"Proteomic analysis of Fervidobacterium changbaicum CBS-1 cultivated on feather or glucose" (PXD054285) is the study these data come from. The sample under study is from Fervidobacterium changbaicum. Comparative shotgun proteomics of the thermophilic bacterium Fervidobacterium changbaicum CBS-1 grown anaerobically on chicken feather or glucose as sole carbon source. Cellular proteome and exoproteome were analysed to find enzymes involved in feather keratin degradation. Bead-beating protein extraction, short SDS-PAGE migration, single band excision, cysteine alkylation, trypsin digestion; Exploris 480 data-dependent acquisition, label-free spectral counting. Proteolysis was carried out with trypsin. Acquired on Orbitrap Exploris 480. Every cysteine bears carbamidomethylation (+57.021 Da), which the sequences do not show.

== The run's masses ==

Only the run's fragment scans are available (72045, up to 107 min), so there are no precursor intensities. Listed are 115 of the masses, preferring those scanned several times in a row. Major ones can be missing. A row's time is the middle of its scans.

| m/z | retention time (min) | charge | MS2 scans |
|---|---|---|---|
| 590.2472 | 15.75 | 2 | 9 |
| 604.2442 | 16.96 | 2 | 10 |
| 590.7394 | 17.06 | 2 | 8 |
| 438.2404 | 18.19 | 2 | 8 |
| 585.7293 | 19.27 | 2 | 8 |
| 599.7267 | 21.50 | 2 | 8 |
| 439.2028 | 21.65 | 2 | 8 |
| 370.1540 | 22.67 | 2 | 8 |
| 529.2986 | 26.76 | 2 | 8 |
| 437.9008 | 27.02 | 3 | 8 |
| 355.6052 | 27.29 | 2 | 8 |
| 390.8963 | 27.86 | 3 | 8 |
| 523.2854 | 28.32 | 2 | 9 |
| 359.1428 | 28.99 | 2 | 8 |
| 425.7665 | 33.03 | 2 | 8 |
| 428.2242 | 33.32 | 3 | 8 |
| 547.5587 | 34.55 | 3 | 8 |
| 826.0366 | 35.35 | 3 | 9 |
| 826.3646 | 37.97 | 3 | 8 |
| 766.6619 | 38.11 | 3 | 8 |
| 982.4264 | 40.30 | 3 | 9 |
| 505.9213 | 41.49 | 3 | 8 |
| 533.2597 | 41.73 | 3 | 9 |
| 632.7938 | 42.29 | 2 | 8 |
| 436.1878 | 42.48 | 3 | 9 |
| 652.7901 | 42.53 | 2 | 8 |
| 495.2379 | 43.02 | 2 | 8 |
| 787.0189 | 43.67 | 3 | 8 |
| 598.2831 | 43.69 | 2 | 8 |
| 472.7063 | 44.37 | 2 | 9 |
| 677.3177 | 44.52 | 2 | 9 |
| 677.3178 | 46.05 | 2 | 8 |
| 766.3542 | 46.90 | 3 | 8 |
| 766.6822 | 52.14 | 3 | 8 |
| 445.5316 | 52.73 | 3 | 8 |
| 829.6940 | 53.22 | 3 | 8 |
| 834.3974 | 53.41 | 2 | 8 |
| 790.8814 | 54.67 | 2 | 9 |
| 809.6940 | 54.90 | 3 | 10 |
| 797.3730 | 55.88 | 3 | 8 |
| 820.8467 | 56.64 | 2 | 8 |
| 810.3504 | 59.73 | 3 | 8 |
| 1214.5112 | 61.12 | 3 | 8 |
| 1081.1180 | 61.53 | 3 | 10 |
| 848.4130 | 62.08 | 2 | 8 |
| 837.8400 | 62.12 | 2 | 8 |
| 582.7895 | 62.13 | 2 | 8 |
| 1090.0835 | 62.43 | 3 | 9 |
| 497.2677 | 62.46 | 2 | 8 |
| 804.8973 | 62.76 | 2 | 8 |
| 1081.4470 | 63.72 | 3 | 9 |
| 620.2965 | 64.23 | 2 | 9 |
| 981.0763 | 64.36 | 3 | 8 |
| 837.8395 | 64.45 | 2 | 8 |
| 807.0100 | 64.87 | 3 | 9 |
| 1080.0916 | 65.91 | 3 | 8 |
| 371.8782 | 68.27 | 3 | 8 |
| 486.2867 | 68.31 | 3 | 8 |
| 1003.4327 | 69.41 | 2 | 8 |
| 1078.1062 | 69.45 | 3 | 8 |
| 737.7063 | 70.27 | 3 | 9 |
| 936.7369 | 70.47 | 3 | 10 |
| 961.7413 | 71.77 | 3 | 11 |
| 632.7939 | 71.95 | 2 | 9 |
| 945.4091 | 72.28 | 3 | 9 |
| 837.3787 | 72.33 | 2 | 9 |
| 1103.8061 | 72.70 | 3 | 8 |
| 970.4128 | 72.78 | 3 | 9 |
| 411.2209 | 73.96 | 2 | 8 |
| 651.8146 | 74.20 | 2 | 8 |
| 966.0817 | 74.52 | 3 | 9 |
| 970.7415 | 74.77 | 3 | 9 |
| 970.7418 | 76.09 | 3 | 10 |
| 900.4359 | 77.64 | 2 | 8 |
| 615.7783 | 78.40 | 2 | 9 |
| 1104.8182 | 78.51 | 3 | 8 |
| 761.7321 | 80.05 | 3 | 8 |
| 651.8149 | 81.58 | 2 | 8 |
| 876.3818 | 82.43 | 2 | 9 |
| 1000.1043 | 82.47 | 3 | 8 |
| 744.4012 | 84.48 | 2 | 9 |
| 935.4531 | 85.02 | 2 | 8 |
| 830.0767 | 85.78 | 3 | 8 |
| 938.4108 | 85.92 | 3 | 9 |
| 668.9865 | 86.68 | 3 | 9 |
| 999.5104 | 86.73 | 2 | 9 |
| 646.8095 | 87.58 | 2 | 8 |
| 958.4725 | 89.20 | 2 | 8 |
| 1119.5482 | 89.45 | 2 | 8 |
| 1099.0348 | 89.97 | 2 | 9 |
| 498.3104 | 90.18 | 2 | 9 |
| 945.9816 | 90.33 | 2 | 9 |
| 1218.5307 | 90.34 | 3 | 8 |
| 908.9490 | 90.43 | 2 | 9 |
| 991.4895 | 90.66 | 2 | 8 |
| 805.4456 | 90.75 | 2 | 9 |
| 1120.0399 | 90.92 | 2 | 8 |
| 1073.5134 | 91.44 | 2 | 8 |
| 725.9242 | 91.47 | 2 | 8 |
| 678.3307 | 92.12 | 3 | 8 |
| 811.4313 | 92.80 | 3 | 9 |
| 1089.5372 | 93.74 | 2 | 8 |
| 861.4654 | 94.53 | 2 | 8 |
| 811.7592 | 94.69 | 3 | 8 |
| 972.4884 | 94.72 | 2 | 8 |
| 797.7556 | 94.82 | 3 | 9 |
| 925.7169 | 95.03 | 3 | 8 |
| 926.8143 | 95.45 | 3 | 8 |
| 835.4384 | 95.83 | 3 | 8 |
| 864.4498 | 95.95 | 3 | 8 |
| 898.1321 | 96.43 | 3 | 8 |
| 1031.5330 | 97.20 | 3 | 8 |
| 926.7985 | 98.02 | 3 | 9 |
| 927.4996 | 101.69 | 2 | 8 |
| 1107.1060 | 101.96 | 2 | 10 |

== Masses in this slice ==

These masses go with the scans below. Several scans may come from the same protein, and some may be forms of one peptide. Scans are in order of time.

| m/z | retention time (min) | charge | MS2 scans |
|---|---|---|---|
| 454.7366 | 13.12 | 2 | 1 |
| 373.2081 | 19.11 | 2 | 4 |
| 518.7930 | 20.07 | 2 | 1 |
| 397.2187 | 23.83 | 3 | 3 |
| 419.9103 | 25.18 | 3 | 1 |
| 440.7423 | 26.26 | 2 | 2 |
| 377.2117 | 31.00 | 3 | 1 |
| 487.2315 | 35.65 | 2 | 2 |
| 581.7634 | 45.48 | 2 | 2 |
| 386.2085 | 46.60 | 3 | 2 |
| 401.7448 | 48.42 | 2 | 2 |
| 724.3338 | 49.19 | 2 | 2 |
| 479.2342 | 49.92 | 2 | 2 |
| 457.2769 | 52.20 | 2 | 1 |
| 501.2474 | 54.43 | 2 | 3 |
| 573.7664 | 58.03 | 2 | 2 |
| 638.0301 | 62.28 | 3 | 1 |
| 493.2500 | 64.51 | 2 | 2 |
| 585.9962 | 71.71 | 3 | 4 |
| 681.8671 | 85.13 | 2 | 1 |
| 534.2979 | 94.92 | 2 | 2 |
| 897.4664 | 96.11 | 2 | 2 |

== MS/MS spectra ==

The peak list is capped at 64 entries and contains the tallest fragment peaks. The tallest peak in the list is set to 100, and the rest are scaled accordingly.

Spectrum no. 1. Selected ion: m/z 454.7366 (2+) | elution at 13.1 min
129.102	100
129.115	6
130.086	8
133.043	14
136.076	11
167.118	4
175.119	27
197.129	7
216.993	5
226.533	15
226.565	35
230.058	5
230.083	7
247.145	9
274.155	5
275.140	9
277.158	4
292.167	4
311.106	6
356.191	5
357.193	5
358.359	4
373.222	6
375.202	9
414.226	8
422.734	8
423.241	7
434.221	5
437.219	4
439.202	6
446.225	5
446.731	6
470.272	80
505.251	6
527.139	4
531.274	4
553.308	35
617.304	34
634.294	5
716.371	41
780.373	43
Peak assignments: {"129.115": "imm(R)", "136.076": "imm(Y)", "175.119": "y1", "274.155": "b2-H2O", "275.140": "b2-NH3", "292.167": "b2", "356.191": "y3-NH3", "373.222": "y3", "375.202": "b3-CH4SO", "439.202": "b3", "446.225": "precursor-NH3^2", "446.731": "precursor-NH3^2+i", "470.272": "y4", "553.308": "y5-CH4SO", "617.304": "y5", "716.371": "y6-CH4SO", "780.373": "y6"}
ID: KYM[Oxidation]PPTR (0.99)
Protein: D-lysine 5,6-aminomutase subunit alpha (CBS1_00010, A0ABX5QUD7)

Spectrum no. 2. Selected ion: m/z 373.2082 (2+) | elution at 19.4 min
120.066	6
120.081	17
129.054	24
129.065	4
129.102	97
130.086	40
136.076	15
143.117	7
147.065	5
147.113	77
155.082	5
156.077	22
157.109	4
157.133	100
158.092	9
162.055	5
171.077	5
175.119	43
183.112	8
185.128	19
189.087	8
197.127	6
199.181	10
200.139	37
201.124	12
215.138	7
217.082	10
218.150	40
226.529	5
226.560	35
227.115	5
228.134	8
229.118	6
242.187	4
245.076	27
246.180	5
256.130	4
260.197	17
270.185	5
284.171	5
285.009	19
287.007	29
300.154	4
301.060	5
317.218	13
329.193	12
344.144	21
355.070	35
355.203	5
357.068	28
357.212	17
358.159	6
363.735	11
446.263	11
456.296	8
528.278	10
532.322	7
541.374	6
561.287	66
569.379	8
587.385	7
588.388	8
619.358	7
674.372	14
Peak assignments: {"129.102": "y1-H2O", "130.086": "y1-NH3", "147.113": "y1", "157.133": "a2", "185.128": "b2", "200.139": "y2-H2O", "201.124": "y2-NH3", "218.150": "y2", "300.154": "b3", "317.218": "y3", "344.144": "int. DEV", "358.159": "int. LDE", "446.263": "y4", "561.287": "y5", "674.372": "y6"}
ID: ALDEVAK (0.99)
Protein: D-lysine 5,6-aminomutase subunit alpha (CBS1_00010, A0ABX5QUD7)

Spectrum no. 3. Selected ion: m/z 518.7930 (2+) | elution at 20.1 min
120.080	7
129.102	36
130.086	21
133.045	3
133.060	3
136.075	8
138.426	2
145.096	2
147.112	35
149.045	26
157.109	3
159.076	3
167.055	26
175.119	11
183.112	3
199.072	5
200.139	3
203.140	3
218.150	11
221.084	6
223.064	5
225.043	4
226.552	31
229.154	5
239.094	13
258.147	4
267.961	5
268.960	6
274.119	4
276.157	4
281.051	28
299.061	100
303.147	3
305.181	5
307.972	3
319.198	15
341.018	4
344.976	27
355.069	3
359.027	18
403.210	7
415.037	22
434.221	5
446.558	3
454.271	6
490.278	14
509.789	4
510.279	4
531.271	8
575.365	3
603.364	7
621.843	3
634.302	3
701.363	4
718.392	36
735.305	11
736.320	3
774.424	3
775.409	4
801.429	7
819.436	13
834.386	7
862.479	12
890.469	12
Peak assignments: {"129.102": "y1-H2O", "130.086": "y1-NH3", "136.075": "imm(Y)", "147.112": "y1", "200.139": "y2-H2O", "218.150": "y2", "303.147": "b2-NH3", "319.198": "y3", "434.221": "y4", "490.278": "b4", "509.789": "precursor-H2O^2", "510.279": "precursor-NH3^2", "575.365": "a5", "603.364": "b5", "701.363": "b6-NH3", "718.392": "b6", "801.429": "b7-H2O", "819.436": "b7", "862.479": "y8-H2O", "890.469": "b8"}
ID: RYVAIDTAK (0.99)
Protein: D-lysine 5,6-aminomutase subunit alpha (CBS1_00010, A0ABX5QUD7)

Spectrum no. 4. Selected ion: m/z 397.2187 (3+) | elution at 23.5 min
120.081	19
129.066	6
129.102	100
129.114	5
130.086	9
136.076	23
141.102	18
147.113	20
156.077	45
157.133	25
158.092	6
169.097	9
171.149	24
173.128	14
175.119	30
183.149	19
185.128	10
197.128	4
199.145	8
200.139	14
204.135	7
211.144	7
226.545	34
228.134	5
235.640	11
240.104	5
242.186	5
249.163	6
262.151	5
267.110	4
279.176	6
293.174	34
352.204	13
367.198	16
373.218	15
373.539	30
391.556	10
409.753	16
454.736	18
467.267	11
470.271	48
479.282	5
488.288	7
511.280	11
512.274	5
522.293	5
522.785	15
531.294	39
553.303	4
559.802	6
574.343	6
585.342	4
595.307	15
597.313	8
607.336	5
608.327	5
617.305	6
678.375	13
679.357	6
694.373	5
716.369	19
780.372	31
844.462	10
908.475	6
Compared with scan 1, the neutral mass is about 281.18 Da heavier. The peaks in common include scan 1's y1, y3, y4, y5 and y6.
Peak assignments: {"129.114": "imm(R)", "136.076": "imm(Y)", "141.102": "a2", "158.092": "y1-NH3", "169.097": "b2", "175.119": "y1", "197.128": "b4-NH3^2", "235.640": "y4^2", "373.218": "y3", "373.539": "y9^3", "454.736": "y7^2", "470.271": "y4", "479.282": "y8-CH4SO^2", "511.280": "y8^2", "559.802": "y9^2", "617.305": "y5", "716.369": "y6-CH4SO", "780.372": "y6", "844.462": "y7-CH4SO", "908.475": "y7"}
ID: APLKYM[Oxidation]PPTR (0.99)
Protein: D-lysine 5,6-aminomutase subunit alpha (CBS1_00010, A0ABX5QUD7)

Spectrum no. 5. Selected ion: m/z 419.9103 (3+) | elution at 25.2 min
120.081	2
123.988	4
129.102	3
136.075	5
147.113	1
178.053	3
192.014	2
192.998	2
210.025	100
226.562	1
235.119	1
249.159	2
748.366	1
Peak assignments: no assignments
ID: no peptide assigned

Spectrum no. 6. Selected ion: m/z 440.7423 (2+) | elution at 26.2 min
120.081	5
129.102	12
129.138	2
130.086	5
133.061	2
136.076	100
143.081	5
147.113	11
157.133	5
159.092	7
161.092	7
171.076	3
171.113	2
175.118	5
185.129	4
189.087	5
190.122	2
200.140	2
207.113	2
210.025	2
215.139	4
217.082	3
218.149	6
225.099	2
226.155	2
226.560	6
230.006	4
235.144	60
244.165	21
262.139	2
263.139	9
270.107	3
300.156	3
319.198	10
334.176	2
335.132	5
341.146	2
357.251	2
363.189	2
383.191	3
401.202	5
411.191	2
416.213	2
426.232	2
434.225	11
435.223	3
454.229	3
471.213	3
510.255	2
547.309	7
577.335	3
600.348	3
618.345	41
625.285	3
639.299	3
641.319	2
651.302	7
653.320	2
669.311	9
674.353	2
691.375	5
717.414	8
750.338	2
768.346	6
Against scan 3, the neutral mass is about 156.10 Da lighter. Shared peaks include scan 3's y1, y2, y3 and y4. Shifted by that mass: scan 3's b4 to 334.176 (b3 here).
Peak assignments: {"129.102": "y1-H2O", "130.086": "y1-NH3", "136.076": "imm(Y)", "147.113": "y1", "157.133": "int. AI-CO", "171.113": "int. VA", "185.129": "int. AI", "189.087": "int. DT-CO", "200.140": "y2-H2O", "217.082": "int. DT", "218.149": "y2", "235.144": "a2", "263.139": "b2", "300.156": "int. AID", "319.198": "y3", "334.176": "b3", "401.202": "int. AIDT", "416.213": "y4-H2O", "434.225": "y4", "547.309": "y5", "618.345": "y6", "717.414": "y7"}
ID: YVAIDTAK (0.99)
Protein: D-lysine 5,6-aminomutase subunit alpha (CBS1_00010, A0ABX5QUD7)

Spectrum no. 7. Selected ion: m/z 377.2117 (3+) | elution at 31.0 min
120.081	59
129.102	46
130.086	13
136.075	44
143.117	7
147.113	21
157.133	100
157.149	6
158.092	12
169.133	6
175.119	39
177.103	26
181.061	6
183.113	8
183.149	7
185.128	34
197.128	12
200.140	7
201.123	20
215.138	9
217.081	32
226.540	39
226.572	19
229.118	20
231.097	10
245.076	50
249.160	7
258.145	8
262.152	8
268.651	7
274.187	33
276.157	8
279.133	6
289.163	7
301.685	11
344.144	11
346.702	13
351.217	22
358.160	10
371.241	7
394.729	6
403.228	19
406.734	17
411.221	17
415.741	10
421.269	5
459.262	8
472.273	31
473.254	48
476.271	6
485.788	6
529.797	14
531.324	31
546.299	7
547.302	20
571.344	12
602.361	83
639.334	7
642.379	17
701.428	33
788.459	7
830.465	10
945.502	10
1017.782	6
Against scan 2, this peptide measures about 384.21 Da heavier. Recurring here: scan 2's b2. Moved by the same mass: scan 2's y1 to 531.324 (y4 here), y2 to 602.361 (y5 here), y3 to 701.428 (y6 here), y4 to 830.465 (y7 here), y5 to 945.502 (y8 here).
Peak assignments: {"157.133": "a2", "158.092": "y1-NH3", "175.119": "y1", "185.128": "b2", "200.140": "int. AK", "201.123": "int. LD-CO", "217.081": "int. DE-CO", "229.118": "int. LD", "245.076": "int. DE", "258.145": "int. KE", "274.187": "y2", "301.685": "y5^2", "344.144": "int. DEV", "351.217": "y6^2", "358.160": "int. LDE", "403.228": "y3", "406.734": "y7-H2O^2", "415.741": "y7^2", "473.254": "y8^2", "529.797": "y9^2", "531.324": "y4", "602.361": "y5", "701.428": "y6", "830.465": "y7", "945.502": "y8"}
ID: ALDEVAKEVR (0.99)
Protein: D-lysine 5,6-aminomutase subunit alpha (CBS1_00010, A0ABX5QUD7)

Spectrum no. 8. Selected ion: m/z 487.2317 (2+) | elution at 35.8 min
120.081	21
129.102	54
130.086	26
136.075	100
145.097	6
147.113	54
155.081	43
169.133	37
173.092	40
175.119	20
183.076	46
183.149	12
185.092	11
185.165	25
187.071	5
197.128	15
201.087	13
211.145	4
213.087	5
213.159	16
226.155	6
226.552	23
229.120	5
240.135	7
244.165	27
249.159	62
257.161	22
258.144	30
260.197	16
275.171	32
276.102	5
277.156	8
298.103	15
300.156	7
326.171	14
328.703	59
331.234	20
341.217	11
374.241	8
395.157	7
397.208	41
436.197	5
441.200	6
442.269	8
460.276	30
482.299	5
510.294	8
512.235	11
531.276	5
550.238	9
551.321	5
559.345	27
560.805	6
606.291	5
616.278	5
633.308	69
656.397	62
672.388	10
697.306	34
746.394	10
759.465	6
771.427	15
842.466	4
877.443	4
Peak assignments: {"120.081": "imm(F)", "136.075": "imm(Y)", "175.119": "y1", "249.159": "a2", "277.156": "b2", "436.197": "y3", "550.238": "y4", "633.308": "y5-CH4SO", "697.306": "y5", "746.394": "y6-CH4SO"}
ID: YIFNNM[Oxidation]R (0.95)
Protein: D-lysine 5,6-aminomutase subunit alpha (CBS1_00010, A0ABX5QUD7)
Likely co-fragmented peptide: EADPVEAIK/2 at m/z 486.26, with y1 147.113, b2 201.087, y2 260.197, y3 331.234, y4 460.276, b5 512.235, y5 559.345, y6 656.397, y7 771.427, y8 842.466

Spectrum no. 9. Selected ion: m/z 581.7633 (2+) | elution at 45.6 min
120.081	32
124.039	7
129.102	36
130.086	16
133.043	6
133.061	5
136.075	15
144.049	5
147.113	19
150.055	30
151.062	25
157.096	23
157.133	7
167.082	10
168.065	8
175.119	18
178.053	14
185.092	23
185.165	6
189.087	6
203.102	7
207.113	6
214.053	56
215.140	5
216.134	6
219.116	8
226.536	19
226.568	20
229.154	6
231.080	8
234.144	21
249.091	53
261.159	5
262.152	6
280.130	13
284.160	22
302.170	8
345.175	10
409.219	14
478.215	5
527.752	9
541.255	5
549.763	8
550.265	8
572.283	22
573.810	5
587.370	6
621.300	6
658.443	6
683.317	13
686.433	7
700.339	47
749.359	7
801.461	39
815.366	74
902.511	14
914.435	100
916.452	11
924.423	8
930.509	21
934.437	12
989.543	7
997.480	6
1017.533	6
Peak assignments: {"120.081": "imm(F)", "136.075": "imm(Y)", "175.119": "y1", "185.092": "b2-CH4SO", "231.080": "b2-H2O", "249.091": "b2", "262.152": "y2", "284.160": "b3-CH4SO", "409.219": "y3", "549.763": "precursor-CH4SO^2", "550.265": "precursor-CH4SO^2+i", "572.283": "y4", "683.317": "y5-NH3", "700.339": "y5", "815.366": "y6", "914.435": "y7", "997.480": "y8-CH4SO"}
ID: TM[Oxidation]VDQYFSR (0.99)
Protein: D-lysine 5,6-aminomutase subunit alpha (CBS1_00010, A0ABX5QUD7)

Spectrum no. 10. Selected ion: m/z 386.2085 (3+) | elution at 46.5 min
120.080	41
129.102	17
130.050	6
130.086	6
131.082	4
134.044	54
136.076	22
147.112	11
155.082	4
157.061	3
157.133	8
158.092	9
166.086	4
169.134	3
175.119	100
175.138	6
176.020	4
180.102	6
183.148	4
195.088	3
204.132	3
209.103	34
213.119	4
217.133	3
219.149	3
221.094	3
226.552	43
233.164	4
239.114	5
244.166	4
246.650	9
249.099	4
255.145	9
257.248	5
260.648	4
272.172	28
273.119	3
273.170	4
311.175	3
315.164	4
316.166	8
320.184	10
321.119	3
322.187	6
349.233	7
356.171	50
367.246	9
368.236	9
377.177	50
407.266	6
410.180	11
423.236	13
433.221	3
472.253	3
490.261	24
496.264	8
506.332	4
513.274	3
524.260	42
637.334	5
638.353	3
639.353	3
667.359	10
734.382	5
Peak assignments: {"120.080": "imm(F)", "157.133": "a2", "158.092": "y1-NH3", "175.119": "y1", "260.648": "b5^2", "273.119": "y2-NH3", "322.187": "b3", "377.177": "y3", "423.236": "b4", "472.253": "y4-H2O", "490.261": "y4", "637.334": "y5", "667.359": "b6", "734.382": "y6"}
ID: AIHTPFLSDR (0.99)
Protein: D-lysine 5,6-aminomutase subunit alpha (CBS1_00010, A0ABX5QUD7)

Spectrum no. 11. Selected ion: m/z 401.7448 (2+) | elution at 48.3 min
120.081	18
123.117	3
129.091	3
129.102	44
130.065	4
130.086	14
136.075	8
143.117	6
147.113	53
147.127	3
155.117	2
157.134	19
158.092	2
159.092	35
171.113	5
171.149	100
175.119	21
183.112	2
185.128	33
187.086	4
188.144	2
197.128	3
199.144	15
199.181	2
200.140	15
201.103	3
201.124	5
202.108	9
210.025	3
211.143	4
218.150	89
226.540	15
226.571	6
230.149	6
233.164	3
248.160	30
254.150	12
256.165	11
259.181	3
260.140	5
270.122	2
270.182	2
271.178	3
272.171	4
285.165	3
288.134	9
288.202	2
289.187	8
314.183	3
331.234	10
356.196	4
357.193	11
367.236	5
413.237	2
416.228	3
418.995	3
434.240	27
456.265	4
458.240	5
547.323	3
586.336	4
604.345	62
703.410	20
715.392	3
Peak assignments: {"129.102": "y1-H2O", "130.086": "y1-NH3", "143.117": "int. GI-CO", "147.113": "y1", "159.092": "imm(W)", "171.113": "int. GI", "171.149": "a2", "199.144": "b2", "230.149": "y2-H2O", "248.160": "y2", "256.165": "b3", "260.140": "int. WT-CO", "270.122": "int. WT-H2O", "270.182": "int. VGI", "288.134": "int. WT", "357.193": "int. GIW", "416.228": "y3-H2O", "434.240": "y3", "458.240": "int. GIWT", "547.323": "y4", "586.336": "y5-H2O", "604.345": "y5", "703.410": "y6"}
ID: VVGIWTK (0.99)
Protein: D-lysine 5,6-aminomutase subunit alpha (CBS1_00010, A0ABX5QUD7)

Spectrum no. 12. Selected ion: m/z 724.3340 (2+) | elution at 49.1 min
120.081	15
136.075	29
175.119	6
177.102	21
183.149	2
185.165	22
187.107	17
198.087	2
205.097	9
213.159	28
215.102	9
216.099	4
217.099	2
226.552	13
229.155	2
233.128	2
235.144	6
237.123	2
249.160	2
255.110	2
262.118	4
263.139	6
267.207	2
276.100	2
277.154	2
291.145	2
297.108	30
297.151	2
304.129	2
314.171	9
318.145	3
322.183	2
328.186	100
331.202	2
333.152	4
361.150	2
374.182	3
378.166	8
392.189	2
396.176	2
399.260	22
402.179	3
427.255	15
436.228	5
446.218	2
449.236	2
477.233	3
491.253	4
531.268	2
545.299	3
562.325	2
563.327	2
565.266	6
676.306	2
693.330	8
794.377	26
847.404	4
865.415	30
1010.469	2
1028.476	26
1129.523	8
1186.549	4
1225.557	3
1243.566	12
Peak assignments: {"120.081": "imm(F)", "136.075": "imm(Y)", "175.119": "y1", "177.102": "a2", "198.087": "int. GGT-H2O", "205.097": "b2", "216.099": "int. GGT", "262.118": "b3", "322.183": "y2", "402.179": "b5-H2O", "436.228": "y3", "565.266": "y4", "676.306": "y5-NH3", "693.330": "y5", "794.377": "y6", "847.404": "y7-H2O", "865.415": "y7", "1010.469": "y8-H2O", "1028.476": "y8", "1129.523": "y9", "1186.549": "y10", "1225.557": "y11-H2O", "1243.566": "y11"}
ID: GFGGTYATQENFR (0.99)
Protein: D-lysine 5,6-aminomutase subunit alpha (CBS1_00010, A0ABX5QUD7)

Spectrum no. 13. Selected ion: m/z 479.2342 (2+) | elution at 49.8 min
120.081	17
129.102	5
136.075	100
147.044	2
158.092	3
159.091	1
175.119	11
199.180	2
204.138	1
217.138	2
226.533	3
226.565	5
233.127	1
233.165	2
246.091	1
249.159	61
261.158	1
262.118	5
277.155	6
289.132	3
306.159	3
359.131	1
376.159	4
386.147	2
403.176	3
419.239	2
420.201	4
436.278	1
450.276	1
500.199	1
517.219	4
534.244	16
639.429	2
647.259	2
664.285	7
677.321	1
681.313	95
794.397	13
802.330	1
Against scan 8, the neutral mass is about 16.00 Da lighter. The peaks in common include that scan's b2 and y1. Shifted by that mass: that scan's y3 to 420.201, y4 to 534.244, y5 to 681.313.
Peak assignments: {"120.081": "imm(F)", "136.075": "imm(Y)", "158.092": "y1-NH3", "175.119": "y1", "233.165": "int. IF-CO", "246.091": "int. NM", "249.159": "a2", "261.158": "int. IF", "262.118": "int. FN", "277.155": "b2", "289.132": "y2-NH3", "306.159": "y2", "376.159": "int. FNN", "403.176": "y3-NH3", "420.201": "y3", "517.219": "y4-NH3", "534.244": "y4", "664.285": "y5-NH3", "681.313": "y5", "794.397": "y6"}
ID: YIFNNMR (0.99)
Protein: D-lysine 5,6-aminomutase subunit alpha (CBS1_00010, A0ABX5QUD7)

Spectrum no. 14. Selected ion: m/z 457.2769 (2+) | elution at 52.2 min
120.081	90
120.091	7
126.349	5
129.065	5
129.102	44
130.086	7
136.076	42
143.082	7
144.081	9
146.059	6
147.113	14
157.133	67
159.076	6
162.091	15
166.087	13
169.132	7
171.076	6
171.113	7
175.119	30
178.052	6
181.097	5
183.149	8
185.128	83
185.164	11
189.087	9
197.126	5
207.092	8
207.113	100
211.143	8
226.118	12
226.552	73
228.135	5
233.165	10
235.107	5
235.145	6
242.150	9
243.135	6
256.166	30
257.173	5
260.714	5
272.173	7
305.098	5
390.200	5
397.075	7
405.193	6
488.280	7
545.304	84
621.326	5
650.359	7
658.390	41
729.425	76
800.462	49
Peak assignments: {"129.065": "int. GA", "143.082": "int. AA", "157.133": "a2", "171.113": "int. LG", "175.119": "y1", "185.128": "b2", "242.150": "int. ALG", "243.135": "int. LE", "256.166": "b3", "488.280": "y4", "545.304": "y5", "658.390": "y6", "729.425": "y7", "800.462": "y8"}
ID: IAALGALER (0.99)
Protein: D-lysine 5,6-aminomutase subunit alpha (CBS1_00010, A0ABX5QUD7)

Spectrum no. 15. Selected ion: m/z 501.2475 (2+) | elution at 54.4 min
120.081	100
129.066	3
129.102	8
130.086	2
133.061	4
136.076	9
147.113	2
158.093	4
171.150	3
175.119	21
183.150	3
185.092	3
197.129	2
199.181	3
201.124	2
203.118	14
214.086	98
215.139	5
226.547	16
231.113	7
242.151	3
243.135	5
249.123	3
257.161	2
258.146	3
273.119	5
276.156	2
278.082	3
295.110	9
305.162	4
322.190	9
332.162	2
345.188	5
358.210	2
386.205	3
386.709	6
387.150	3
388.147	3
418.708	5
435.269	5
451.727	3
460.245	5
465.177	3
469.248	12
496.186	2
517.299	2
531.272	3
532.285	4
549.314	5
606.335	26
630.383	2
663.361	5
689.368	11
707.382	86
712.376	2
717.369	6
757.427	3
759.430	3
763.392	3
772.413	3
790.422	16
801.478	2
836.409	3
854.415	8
Peak assignments: {"120.081": "imm(F)", "158.093": "y1-NH3", "175.119": "y1", "231.113": "b2-CH4SO", "273.119": "int. TGN", "295.110": "b2", "305.162": "y2-NH3", "322.190": "y2", "332.162": "b3-CH4SO", "345.188": "y6-H2O^2", "386.205": "int. TGNI", "418.708": "y7-H2O^2", "435.269": "y3", "469.248": "precursor-CH4SO^2", "532.285": "y4-NH3", "549.314": "y4", "606.335": "y5", "689.368": "y6-H2O", "707.382": "y6", "790.422": "y7-CH4SO", "836.409": "y7-H2O", "854.415": "y7"}
ID: FM[Oxidation]TGNIFR (0.99)
Protein: D-lysine 5,6-aminomutase subunit alpha (CBS1_00010, A0ABX5QUD7)

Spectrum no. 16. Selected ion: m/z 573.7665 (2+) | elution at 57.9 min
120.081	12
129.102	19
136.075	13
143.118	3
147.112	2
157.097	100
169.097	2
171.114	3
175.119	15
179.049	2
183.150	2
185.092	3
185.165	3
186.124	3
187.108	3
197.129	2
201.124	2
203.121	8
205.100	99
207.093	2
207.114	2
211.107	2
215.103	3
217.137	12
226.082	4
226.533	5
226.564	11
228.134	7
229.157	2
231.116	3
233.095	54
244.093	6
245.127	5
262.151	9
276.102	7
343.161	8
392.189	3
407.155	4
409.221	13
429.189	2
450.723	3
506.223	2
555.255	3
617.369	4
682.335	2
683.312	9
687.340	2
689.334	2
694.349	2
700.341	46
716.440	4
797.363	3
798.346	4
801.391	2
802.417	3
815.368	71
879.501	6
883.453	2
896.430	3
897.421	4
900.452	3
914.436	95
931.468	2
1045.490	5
Compared with scan 9, the neutral mass is about 15.99 Da lighter. Recurring here: scan 9's y1, y2, y3, y5, y6 and y7. Shifted by that mass: scan 9's b2 to 233.095.
Peak assignments: {"120.081": "imm(F)", "136.075": "imm(Y)", "175.119": "y1", "187.108": "int. VD-CO", "203.121": "int. MV-CO", "205.100": "a2", "215.103": "int. VD", "231.116": "int. MV", "233.095": "b2", "244.093": "int. DQ", "245.127": "y2-NH3", "262.151": "y2", "343.161": "int. VDQ", "392.189": "y3-NH3", "407.155": "int. DQY", "409.221": "y3", "506.223": "int. VDQY", "555.255": "y4-NH3", "682.335": "y5-H2O", "683.312": "y5-NH3", "700.341": "y5", "797.363": "y6-H2O", "798.346": "y6-NH3", "815.368": "y6", "896.430": "y7-H2O", "914.436": "y7"}
ID: TMVDQYFSR (0.99)
Protein: D-lysine 5,6-aminomutase subunit alpha (CBS1_00010, A0ABX5QUD7)

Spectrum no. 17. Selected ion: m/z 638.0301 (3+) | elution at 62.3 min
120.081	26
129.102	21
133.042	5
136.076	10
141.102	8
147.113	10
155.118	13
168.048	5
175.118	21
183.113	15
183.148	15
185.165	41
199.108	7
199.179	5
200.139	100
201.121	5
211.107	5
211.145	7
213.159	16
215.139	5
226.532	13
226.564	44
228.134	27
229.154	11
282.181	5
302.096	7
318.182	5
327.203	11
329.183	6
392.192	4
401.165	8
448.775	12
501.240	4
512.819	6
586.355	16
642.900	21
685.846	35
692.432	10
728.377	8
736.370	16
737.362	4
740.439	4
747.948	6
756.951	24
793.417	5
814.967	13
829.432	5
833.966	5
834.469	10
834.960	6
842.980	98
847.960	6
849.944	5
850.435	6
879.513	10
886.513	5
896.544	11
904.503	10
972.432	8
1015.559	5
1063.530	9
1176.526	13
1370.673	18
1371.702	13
Peak assignments: {"120.081": "imm(F)", "175.118": "y1", "185.165": "int. VI-CO", "200.139": "a2", "211.107": "b2-NH3", "213.159": "int. VI", "228.134": "b2", "302.096": "int. GDE", "401.165": "int. GDEV", "448.775": "y8^2", "512.819": "y9^2", "586.355": "y10^2", "642.900": "y11^2", "692.432": "y12^2", "747.948": "y13-H2O^2", "756.951": "y13^2", "833.966": "y15-H2O^2", "834.469": "y15-NH3^2", "842.980": "y15^2", "879.513": "y8-NH3", "896.544": "y8"}
ID: NIGDEVIFKPGGIIQRR (0.99)
Protein: D-lysine 5,6-aminomutase subunit alpha (CBS1_00010, A0ABX5QUD7)

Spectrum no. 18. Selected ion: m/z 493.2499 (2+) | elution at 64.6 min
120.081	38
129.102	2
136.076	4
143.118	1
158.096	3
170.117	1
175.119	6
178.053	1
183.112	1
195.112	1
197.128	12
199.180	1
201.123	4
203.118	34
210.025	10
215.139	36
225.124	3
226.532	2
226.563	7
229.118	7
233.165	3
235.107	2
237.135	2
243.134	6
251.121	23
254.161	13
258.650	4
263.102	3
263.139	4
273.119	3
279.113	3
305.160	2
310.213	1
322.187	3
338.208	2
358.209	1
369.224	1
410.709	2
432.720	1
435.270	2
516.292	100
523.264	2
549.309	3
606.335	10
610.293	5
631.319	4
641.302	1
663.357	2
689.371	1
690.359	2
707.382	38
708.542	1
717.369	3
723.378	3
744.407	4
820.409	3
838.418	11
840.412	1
Against scan 15, this peptide measures about 16.00 Da lighter. Shared peaks include that scan's y1, y2, y3, y4, y5 and y6. Shifted by that mass: scan 15's b2 to 279.113, y7 to 838.418.
Peak assignments: {"120.081": "imm(F)", "175.119": "y1", "251.121": "a2", "273.119": "int. TGN", "279.113": "b2", "305.160": "y2-NH3", "322.187": "y2", "410.709": "y7-H2O^2", "435.270": "y3", "549.309": "y4", "606.335": "y5", "689.371": "y6-H2O", "690.359": "y6-NH3", "707.382": "y6", "820.409": "y7-H2O", "838.418": "y7"}
ID: FMTGNIFR (0.99)
Protein: D-lysine 5,6-aminomutase subunit alpha (CBS1_00010, A0ABX5QUD7)

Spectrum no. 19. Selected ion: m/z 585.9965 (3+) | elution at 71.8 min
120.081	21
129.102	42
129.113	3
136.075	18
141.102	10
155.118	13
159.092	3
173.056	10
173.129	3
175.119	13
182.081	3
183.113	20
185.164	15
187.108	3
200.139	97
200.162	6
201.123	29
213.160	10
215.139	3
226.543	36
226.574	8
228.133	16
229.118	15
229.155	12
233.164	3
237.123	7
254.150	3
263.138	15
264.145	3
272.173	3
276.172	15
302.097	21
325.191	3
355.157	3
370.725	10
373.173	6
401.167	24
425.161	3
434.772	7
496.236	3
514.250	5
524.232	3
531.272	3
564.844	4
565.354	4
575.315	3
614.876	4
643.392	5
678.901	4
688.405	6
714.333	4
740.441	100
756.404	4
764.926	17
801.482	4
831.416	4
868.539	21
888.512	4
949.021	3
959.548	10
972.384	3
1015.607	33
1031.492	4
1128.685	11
Compared with scan 17, the neutral mass is about 156.10 Da lighter. Shared peaks include that scan's b2 and y1. Shifted by that mass, divided by the ion's charge: that scan's y8 to 740.441 (y7 here), y8^2 to 370.725 (y7^2 here), y9^2 to 434.772 (y8^2 here), y11^2 to 564.844 (y10^2 here), y13^2 to 678.901 (y12^2 here).
Peak assignments: {"120.081": "imm(F)", "129.113": "imm(R)", "173.056": "int. GD", "175.119": "y1", "185.164": "int. VI-CO", "200.139": "a2", "201.123": "int. EV-CO", "213.160": "int. VI", "228.133": "b2", "229.118": "int. EV", "276.172": "int. FK", "302.097": "int. GDE", "370.725": "y7^2", "401.167": "int. GDEV", "434.772": "y8^2", "564.844": "y10^2", "643.392": "y6", "678.901": "y12^2", "740.441": "y7", "756.404": "y14-NH3^2", "764.926": "y14^2", "868.539": "y8", "1015.607": "y9", "1128.685": "y10"}
ID: NIGDEVIFKPGGIIQR (0.99)
Protein: D-lysine 5,6-aminomutase subunit alpha (CBS1_00010, A0ABX5QUD7)

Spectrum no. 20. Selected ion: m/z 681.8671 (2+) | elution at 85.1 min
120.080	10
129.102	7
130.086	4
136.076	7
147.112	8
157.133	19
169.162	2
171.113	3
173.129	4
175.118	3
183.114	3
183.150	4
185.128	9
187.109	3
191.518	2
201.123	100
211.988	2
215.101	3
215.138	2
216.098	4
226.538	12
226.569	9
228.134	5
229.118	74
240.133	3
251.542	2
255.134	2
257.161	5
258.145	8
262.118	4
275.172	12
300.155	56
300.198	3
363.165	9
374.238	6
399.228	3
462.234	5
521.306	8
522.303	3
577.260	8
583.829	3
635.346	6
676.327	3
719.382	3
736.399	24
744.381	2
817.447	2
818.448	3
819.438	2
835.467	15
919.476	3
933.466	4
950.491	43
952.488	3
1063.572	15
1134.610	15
Peak assignments: {"120.080": "imm(F)", "129.102": "y1-H2O", "130.086": "y1-NH3", "147.112": "y1", "157.133": "int. IA-CO", "185.128": "int. IA", "187.109": "int. DV-CO", "201.123": "a2", "215.101": "int. DV", "216.098": "int. TN", "228.134": "int. VQ", "229.118": "b2", "257.161": "y2-H2O", "258.145": "y2-NH3", "262.118": "int. NF", "275.172": "y2", "300.155": "b3", "363.165": "int. TNF", "374.238": "y3", "462.234": "int. VTNF", "521.306": "y4", "635.346": "y5", "736.399": "y6", "817.447": "y7-H2O", "818.448": "y7-NH3", "835.467": "y7", "933.466": "y8-NH3", "950.491": "y8", "1063.572": "y9", "1134.610": "y10"}
ID: DIALDVTNFVQK (0.99)
Protein: D-lysine 5,6-aminomutase subunit alpha (CBS1_00010, A0ABX5QUD7)

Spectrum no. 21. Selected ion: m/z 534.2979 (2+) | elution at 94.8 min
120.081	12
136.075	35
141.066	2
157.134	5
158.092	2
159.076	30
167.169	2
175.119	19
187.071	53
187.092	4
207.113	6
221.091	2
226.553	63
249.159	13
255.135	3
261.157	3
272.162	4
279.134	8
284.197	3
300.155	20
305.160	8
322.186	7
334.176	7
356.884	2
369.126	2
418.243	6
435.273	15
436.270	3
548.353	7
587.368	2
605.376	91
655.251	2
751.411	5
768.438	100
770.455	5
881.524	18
Peak assignments: {"120.081": "imm(F)", "136.075": "imm(Y)", "158.092": "y1-NH3", "159.076": "a2", "175.119": "y1", "187.071": "b2", "221.091": "int. YG", "261.157": "int. LF", "272.162": "a3", "284.197": "int. GIL", "300.155": "b3", "305.160": "y2-NH3", "322.186": "y2", "334.176": "int. LYG", "418.243": "y3-NH3", "435.273": "y3", "548.353": "y4", "605.376": "y5", "751.411": "y6-NH3", "768.438": "y6", "881.524": "y7"}
ID: DALYGILFR (0.99)
Protein: D-lysine 5,6-aminomutase subunit alpha (CBS1_00010, A0ABX5QUD7)

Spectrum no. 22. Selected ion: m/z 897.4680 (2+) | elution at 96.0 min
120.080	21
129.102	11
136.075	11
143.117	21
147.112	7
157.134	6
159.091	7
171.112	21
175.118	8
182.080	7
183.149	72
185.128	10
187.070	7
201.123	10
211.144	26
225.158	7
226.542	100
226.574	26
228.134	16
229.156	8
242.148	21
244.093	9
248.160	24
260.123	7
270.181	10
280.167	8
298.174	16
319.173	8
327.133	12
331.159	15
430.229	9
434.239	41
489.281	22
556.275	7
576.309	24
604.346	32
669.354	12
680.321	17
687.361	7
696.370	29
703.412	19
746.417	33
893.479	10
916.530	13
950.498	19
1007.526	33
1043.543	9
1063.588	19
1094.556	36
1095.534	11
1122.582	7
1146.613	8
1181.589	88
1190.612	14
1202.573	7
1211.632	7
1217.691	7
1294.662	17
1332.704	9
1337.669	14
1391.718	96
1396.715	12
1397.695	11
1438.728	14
Against scan 11, this peptide measures about 991.45 Da heavier. Recurring here: that scan's y1, y2, y3, y5 and y6.
Peak assignments: {"120.080": "imm(F)", "129.102": "y1-H2O", "143.117": "a2", "147.112": "y1", "159.091": "imm(W)", "171.112": "b2", "248.160": "y2", "270.181": "b3", "434.239": "y3", "604.346": "y5", "703.412": "y6", "916.530": "y8", "1063.588": "y9"}
ID: GLVQDAM[Oxidation]FNVVGIWTK (0.99)
Protein: D-lysine 5,6-aminomutase subunit alpha (CBS1_00010, A0ABX5QUD7)

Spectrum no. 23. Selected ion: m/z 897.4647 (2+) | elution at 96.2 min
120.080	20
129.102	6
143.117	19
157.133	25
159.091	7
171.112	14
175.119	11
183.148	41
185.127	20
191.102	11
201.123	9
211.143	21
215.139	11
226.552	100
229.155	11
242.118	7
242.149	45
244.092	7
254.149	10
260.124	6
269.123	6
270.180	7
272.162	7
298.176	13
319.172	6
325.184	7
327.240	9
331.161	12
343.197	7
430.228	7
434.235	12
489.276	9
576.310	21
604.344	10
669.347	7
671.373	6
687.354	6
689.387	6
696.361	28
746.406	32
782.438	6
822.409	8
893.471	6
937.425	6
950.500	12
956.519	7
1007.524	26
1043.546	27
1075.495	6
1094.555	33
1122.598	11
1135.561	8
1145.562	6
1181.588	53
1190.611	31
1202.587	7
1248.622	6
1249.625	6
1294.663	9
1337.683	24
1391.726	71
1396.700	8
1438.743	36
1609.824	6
The same precursor as scan 22 and at about the same time. Recurring here: scan 22's b2, b3, y3 and y5.
Peak assignments: {"120.080": "imm(F)", "129.102": "y1-H2O", "143.117": "a2", "159.091": "imm(W)", "171.112": "b2", "270.180": "b3", "434.235": "y3", "604.344": "y5", "1190.611": "b11", "1396.700": "y12"}
ID: GLVQDAM[Oxidation]FNVVGIWTK (0.90)
Protein: D-lysine 5,6-aminomutase subunit alpha (CBS1_00010, A0ABX5QUD7)

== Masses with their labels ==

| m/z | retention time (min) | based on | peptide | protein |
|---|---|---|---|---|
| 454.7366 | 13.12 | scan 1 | KYM[Oxidation]PPTR | D-lysine 5,6-aminomutase subunit alpha (A0ABX5QUD7) |
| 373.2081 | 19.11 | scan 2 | ALDEVAK | D-lysine 5,6-aminomutase subunit alpha (A0ABX5QUD7) |
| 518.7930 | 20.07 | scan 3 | RYVAIDTAK | D-lysine 5,6-aminomutase subunit alpha (A0ABX5QUD7) |
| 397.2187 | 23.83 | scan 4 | APLKYM[Oxidation]PPTR | D-lysine 5,6-aminomutase subunit alpha (A0ABX5QUD7) |
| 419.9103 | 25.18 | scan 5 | not assigned | - |
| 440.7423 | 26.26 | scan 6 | YVAIDTAK | D-lysine 5,6-aminomutase subunit alpha (A0ABX5QUD7) |
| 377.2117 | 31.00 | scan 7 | ALDEVAKEVR | D-lysine 5,6-aminomutase subunit alpha (A0ABX5QUD7) |
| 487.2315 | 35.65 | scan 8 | YIFNNM[Oxidation]R | D-lysine 5,6-aminomutase subunit alpha (A0ABX5QUD7) |
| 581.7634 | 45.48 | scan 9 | TM[Oxidation]VDQYFSR | D-lysine 5,6-aminomutase subunit alpha (A0ABX5QUD7) |
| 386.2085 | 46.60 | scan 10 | AIHTPFLSDR | D-lysine 5,6-aminomutase subunit alpha (A0ABX5QUD7) |
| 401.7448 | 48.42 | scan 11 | VVGIWTK | D-lysine 5,6-aminomutase subunit alpha (A0ABX5QUD7) |
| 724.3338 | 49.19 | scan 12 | GFGGTYATQENFR | D-lysine 5,6-aminomutase subunit alpha (A0ABX5QUD7) |
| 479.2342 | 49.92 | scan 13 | YIFNNMR | D-lysine 5,6-aminomutase subunit alpha (A0ABX5QUD7) |
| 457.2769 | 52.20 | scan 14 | IAALGALER | D-lysine 5,6-aminomutase subunit alpha (A0ABX5QUD7) |
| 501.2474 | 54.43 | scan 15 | FM[Oxidation]TGNIFR | D-lysine 5,6-aminomutase subunit alpha (A0ABX5QUD7) |
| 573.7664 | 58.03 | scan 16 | TMVDQYFSR | D-lysine 5,6-aminomutase subunit alpha (A0ABX5QUD7) |
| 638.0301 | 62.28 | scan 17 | NIGDEVIFKPGGIIQRR | D-lysine 5,6-aminomutase subunit alpha (A0ABX5QUD7) |
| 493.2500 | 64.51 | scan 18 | FMTGNIFR | D-lysine 5,6-aminomutase subunit alpha (A0ABX5QUD7) |
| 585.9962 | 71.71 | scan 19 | NIGDEVIFKPGGIIQR | D-lysine 5,6-aminomutase subunit alpha (A0ABX5QUD7) |
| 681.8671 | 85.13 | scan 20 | DIALDVTNFVQK | D-lysine 5,6-aminomutase subunit alpha (A0ABX5QUD7) |
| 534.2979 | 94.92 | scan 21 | DALYGILFR | D-lysine 5,6-aminomutase subunit alpha (A0ABX5QUD7) |
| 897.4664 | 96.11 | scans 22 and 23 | GLVQDAM[Oxidation]FNVVGIWTK | D-lysine 5,6-aminomutase subunit alpha (A0ABX5QUD7) |

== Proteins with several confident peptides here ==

- Scans 1, 2, 3, 4, 6, 7, 8, 9, 10, 11, 12, 13, 14, 15, 16, 17, 18, 19, 20, 21, 22 and 23: 18 peptides of D-lysine 5,6-aminomutase subunit alpha (CBS1_00010, A0ABX5QUD7). These scans cover residues 24-35, 205-217, 222-231, 248-256, 263-271, 278-286, 370-403 and 415-456 of its 522 residues.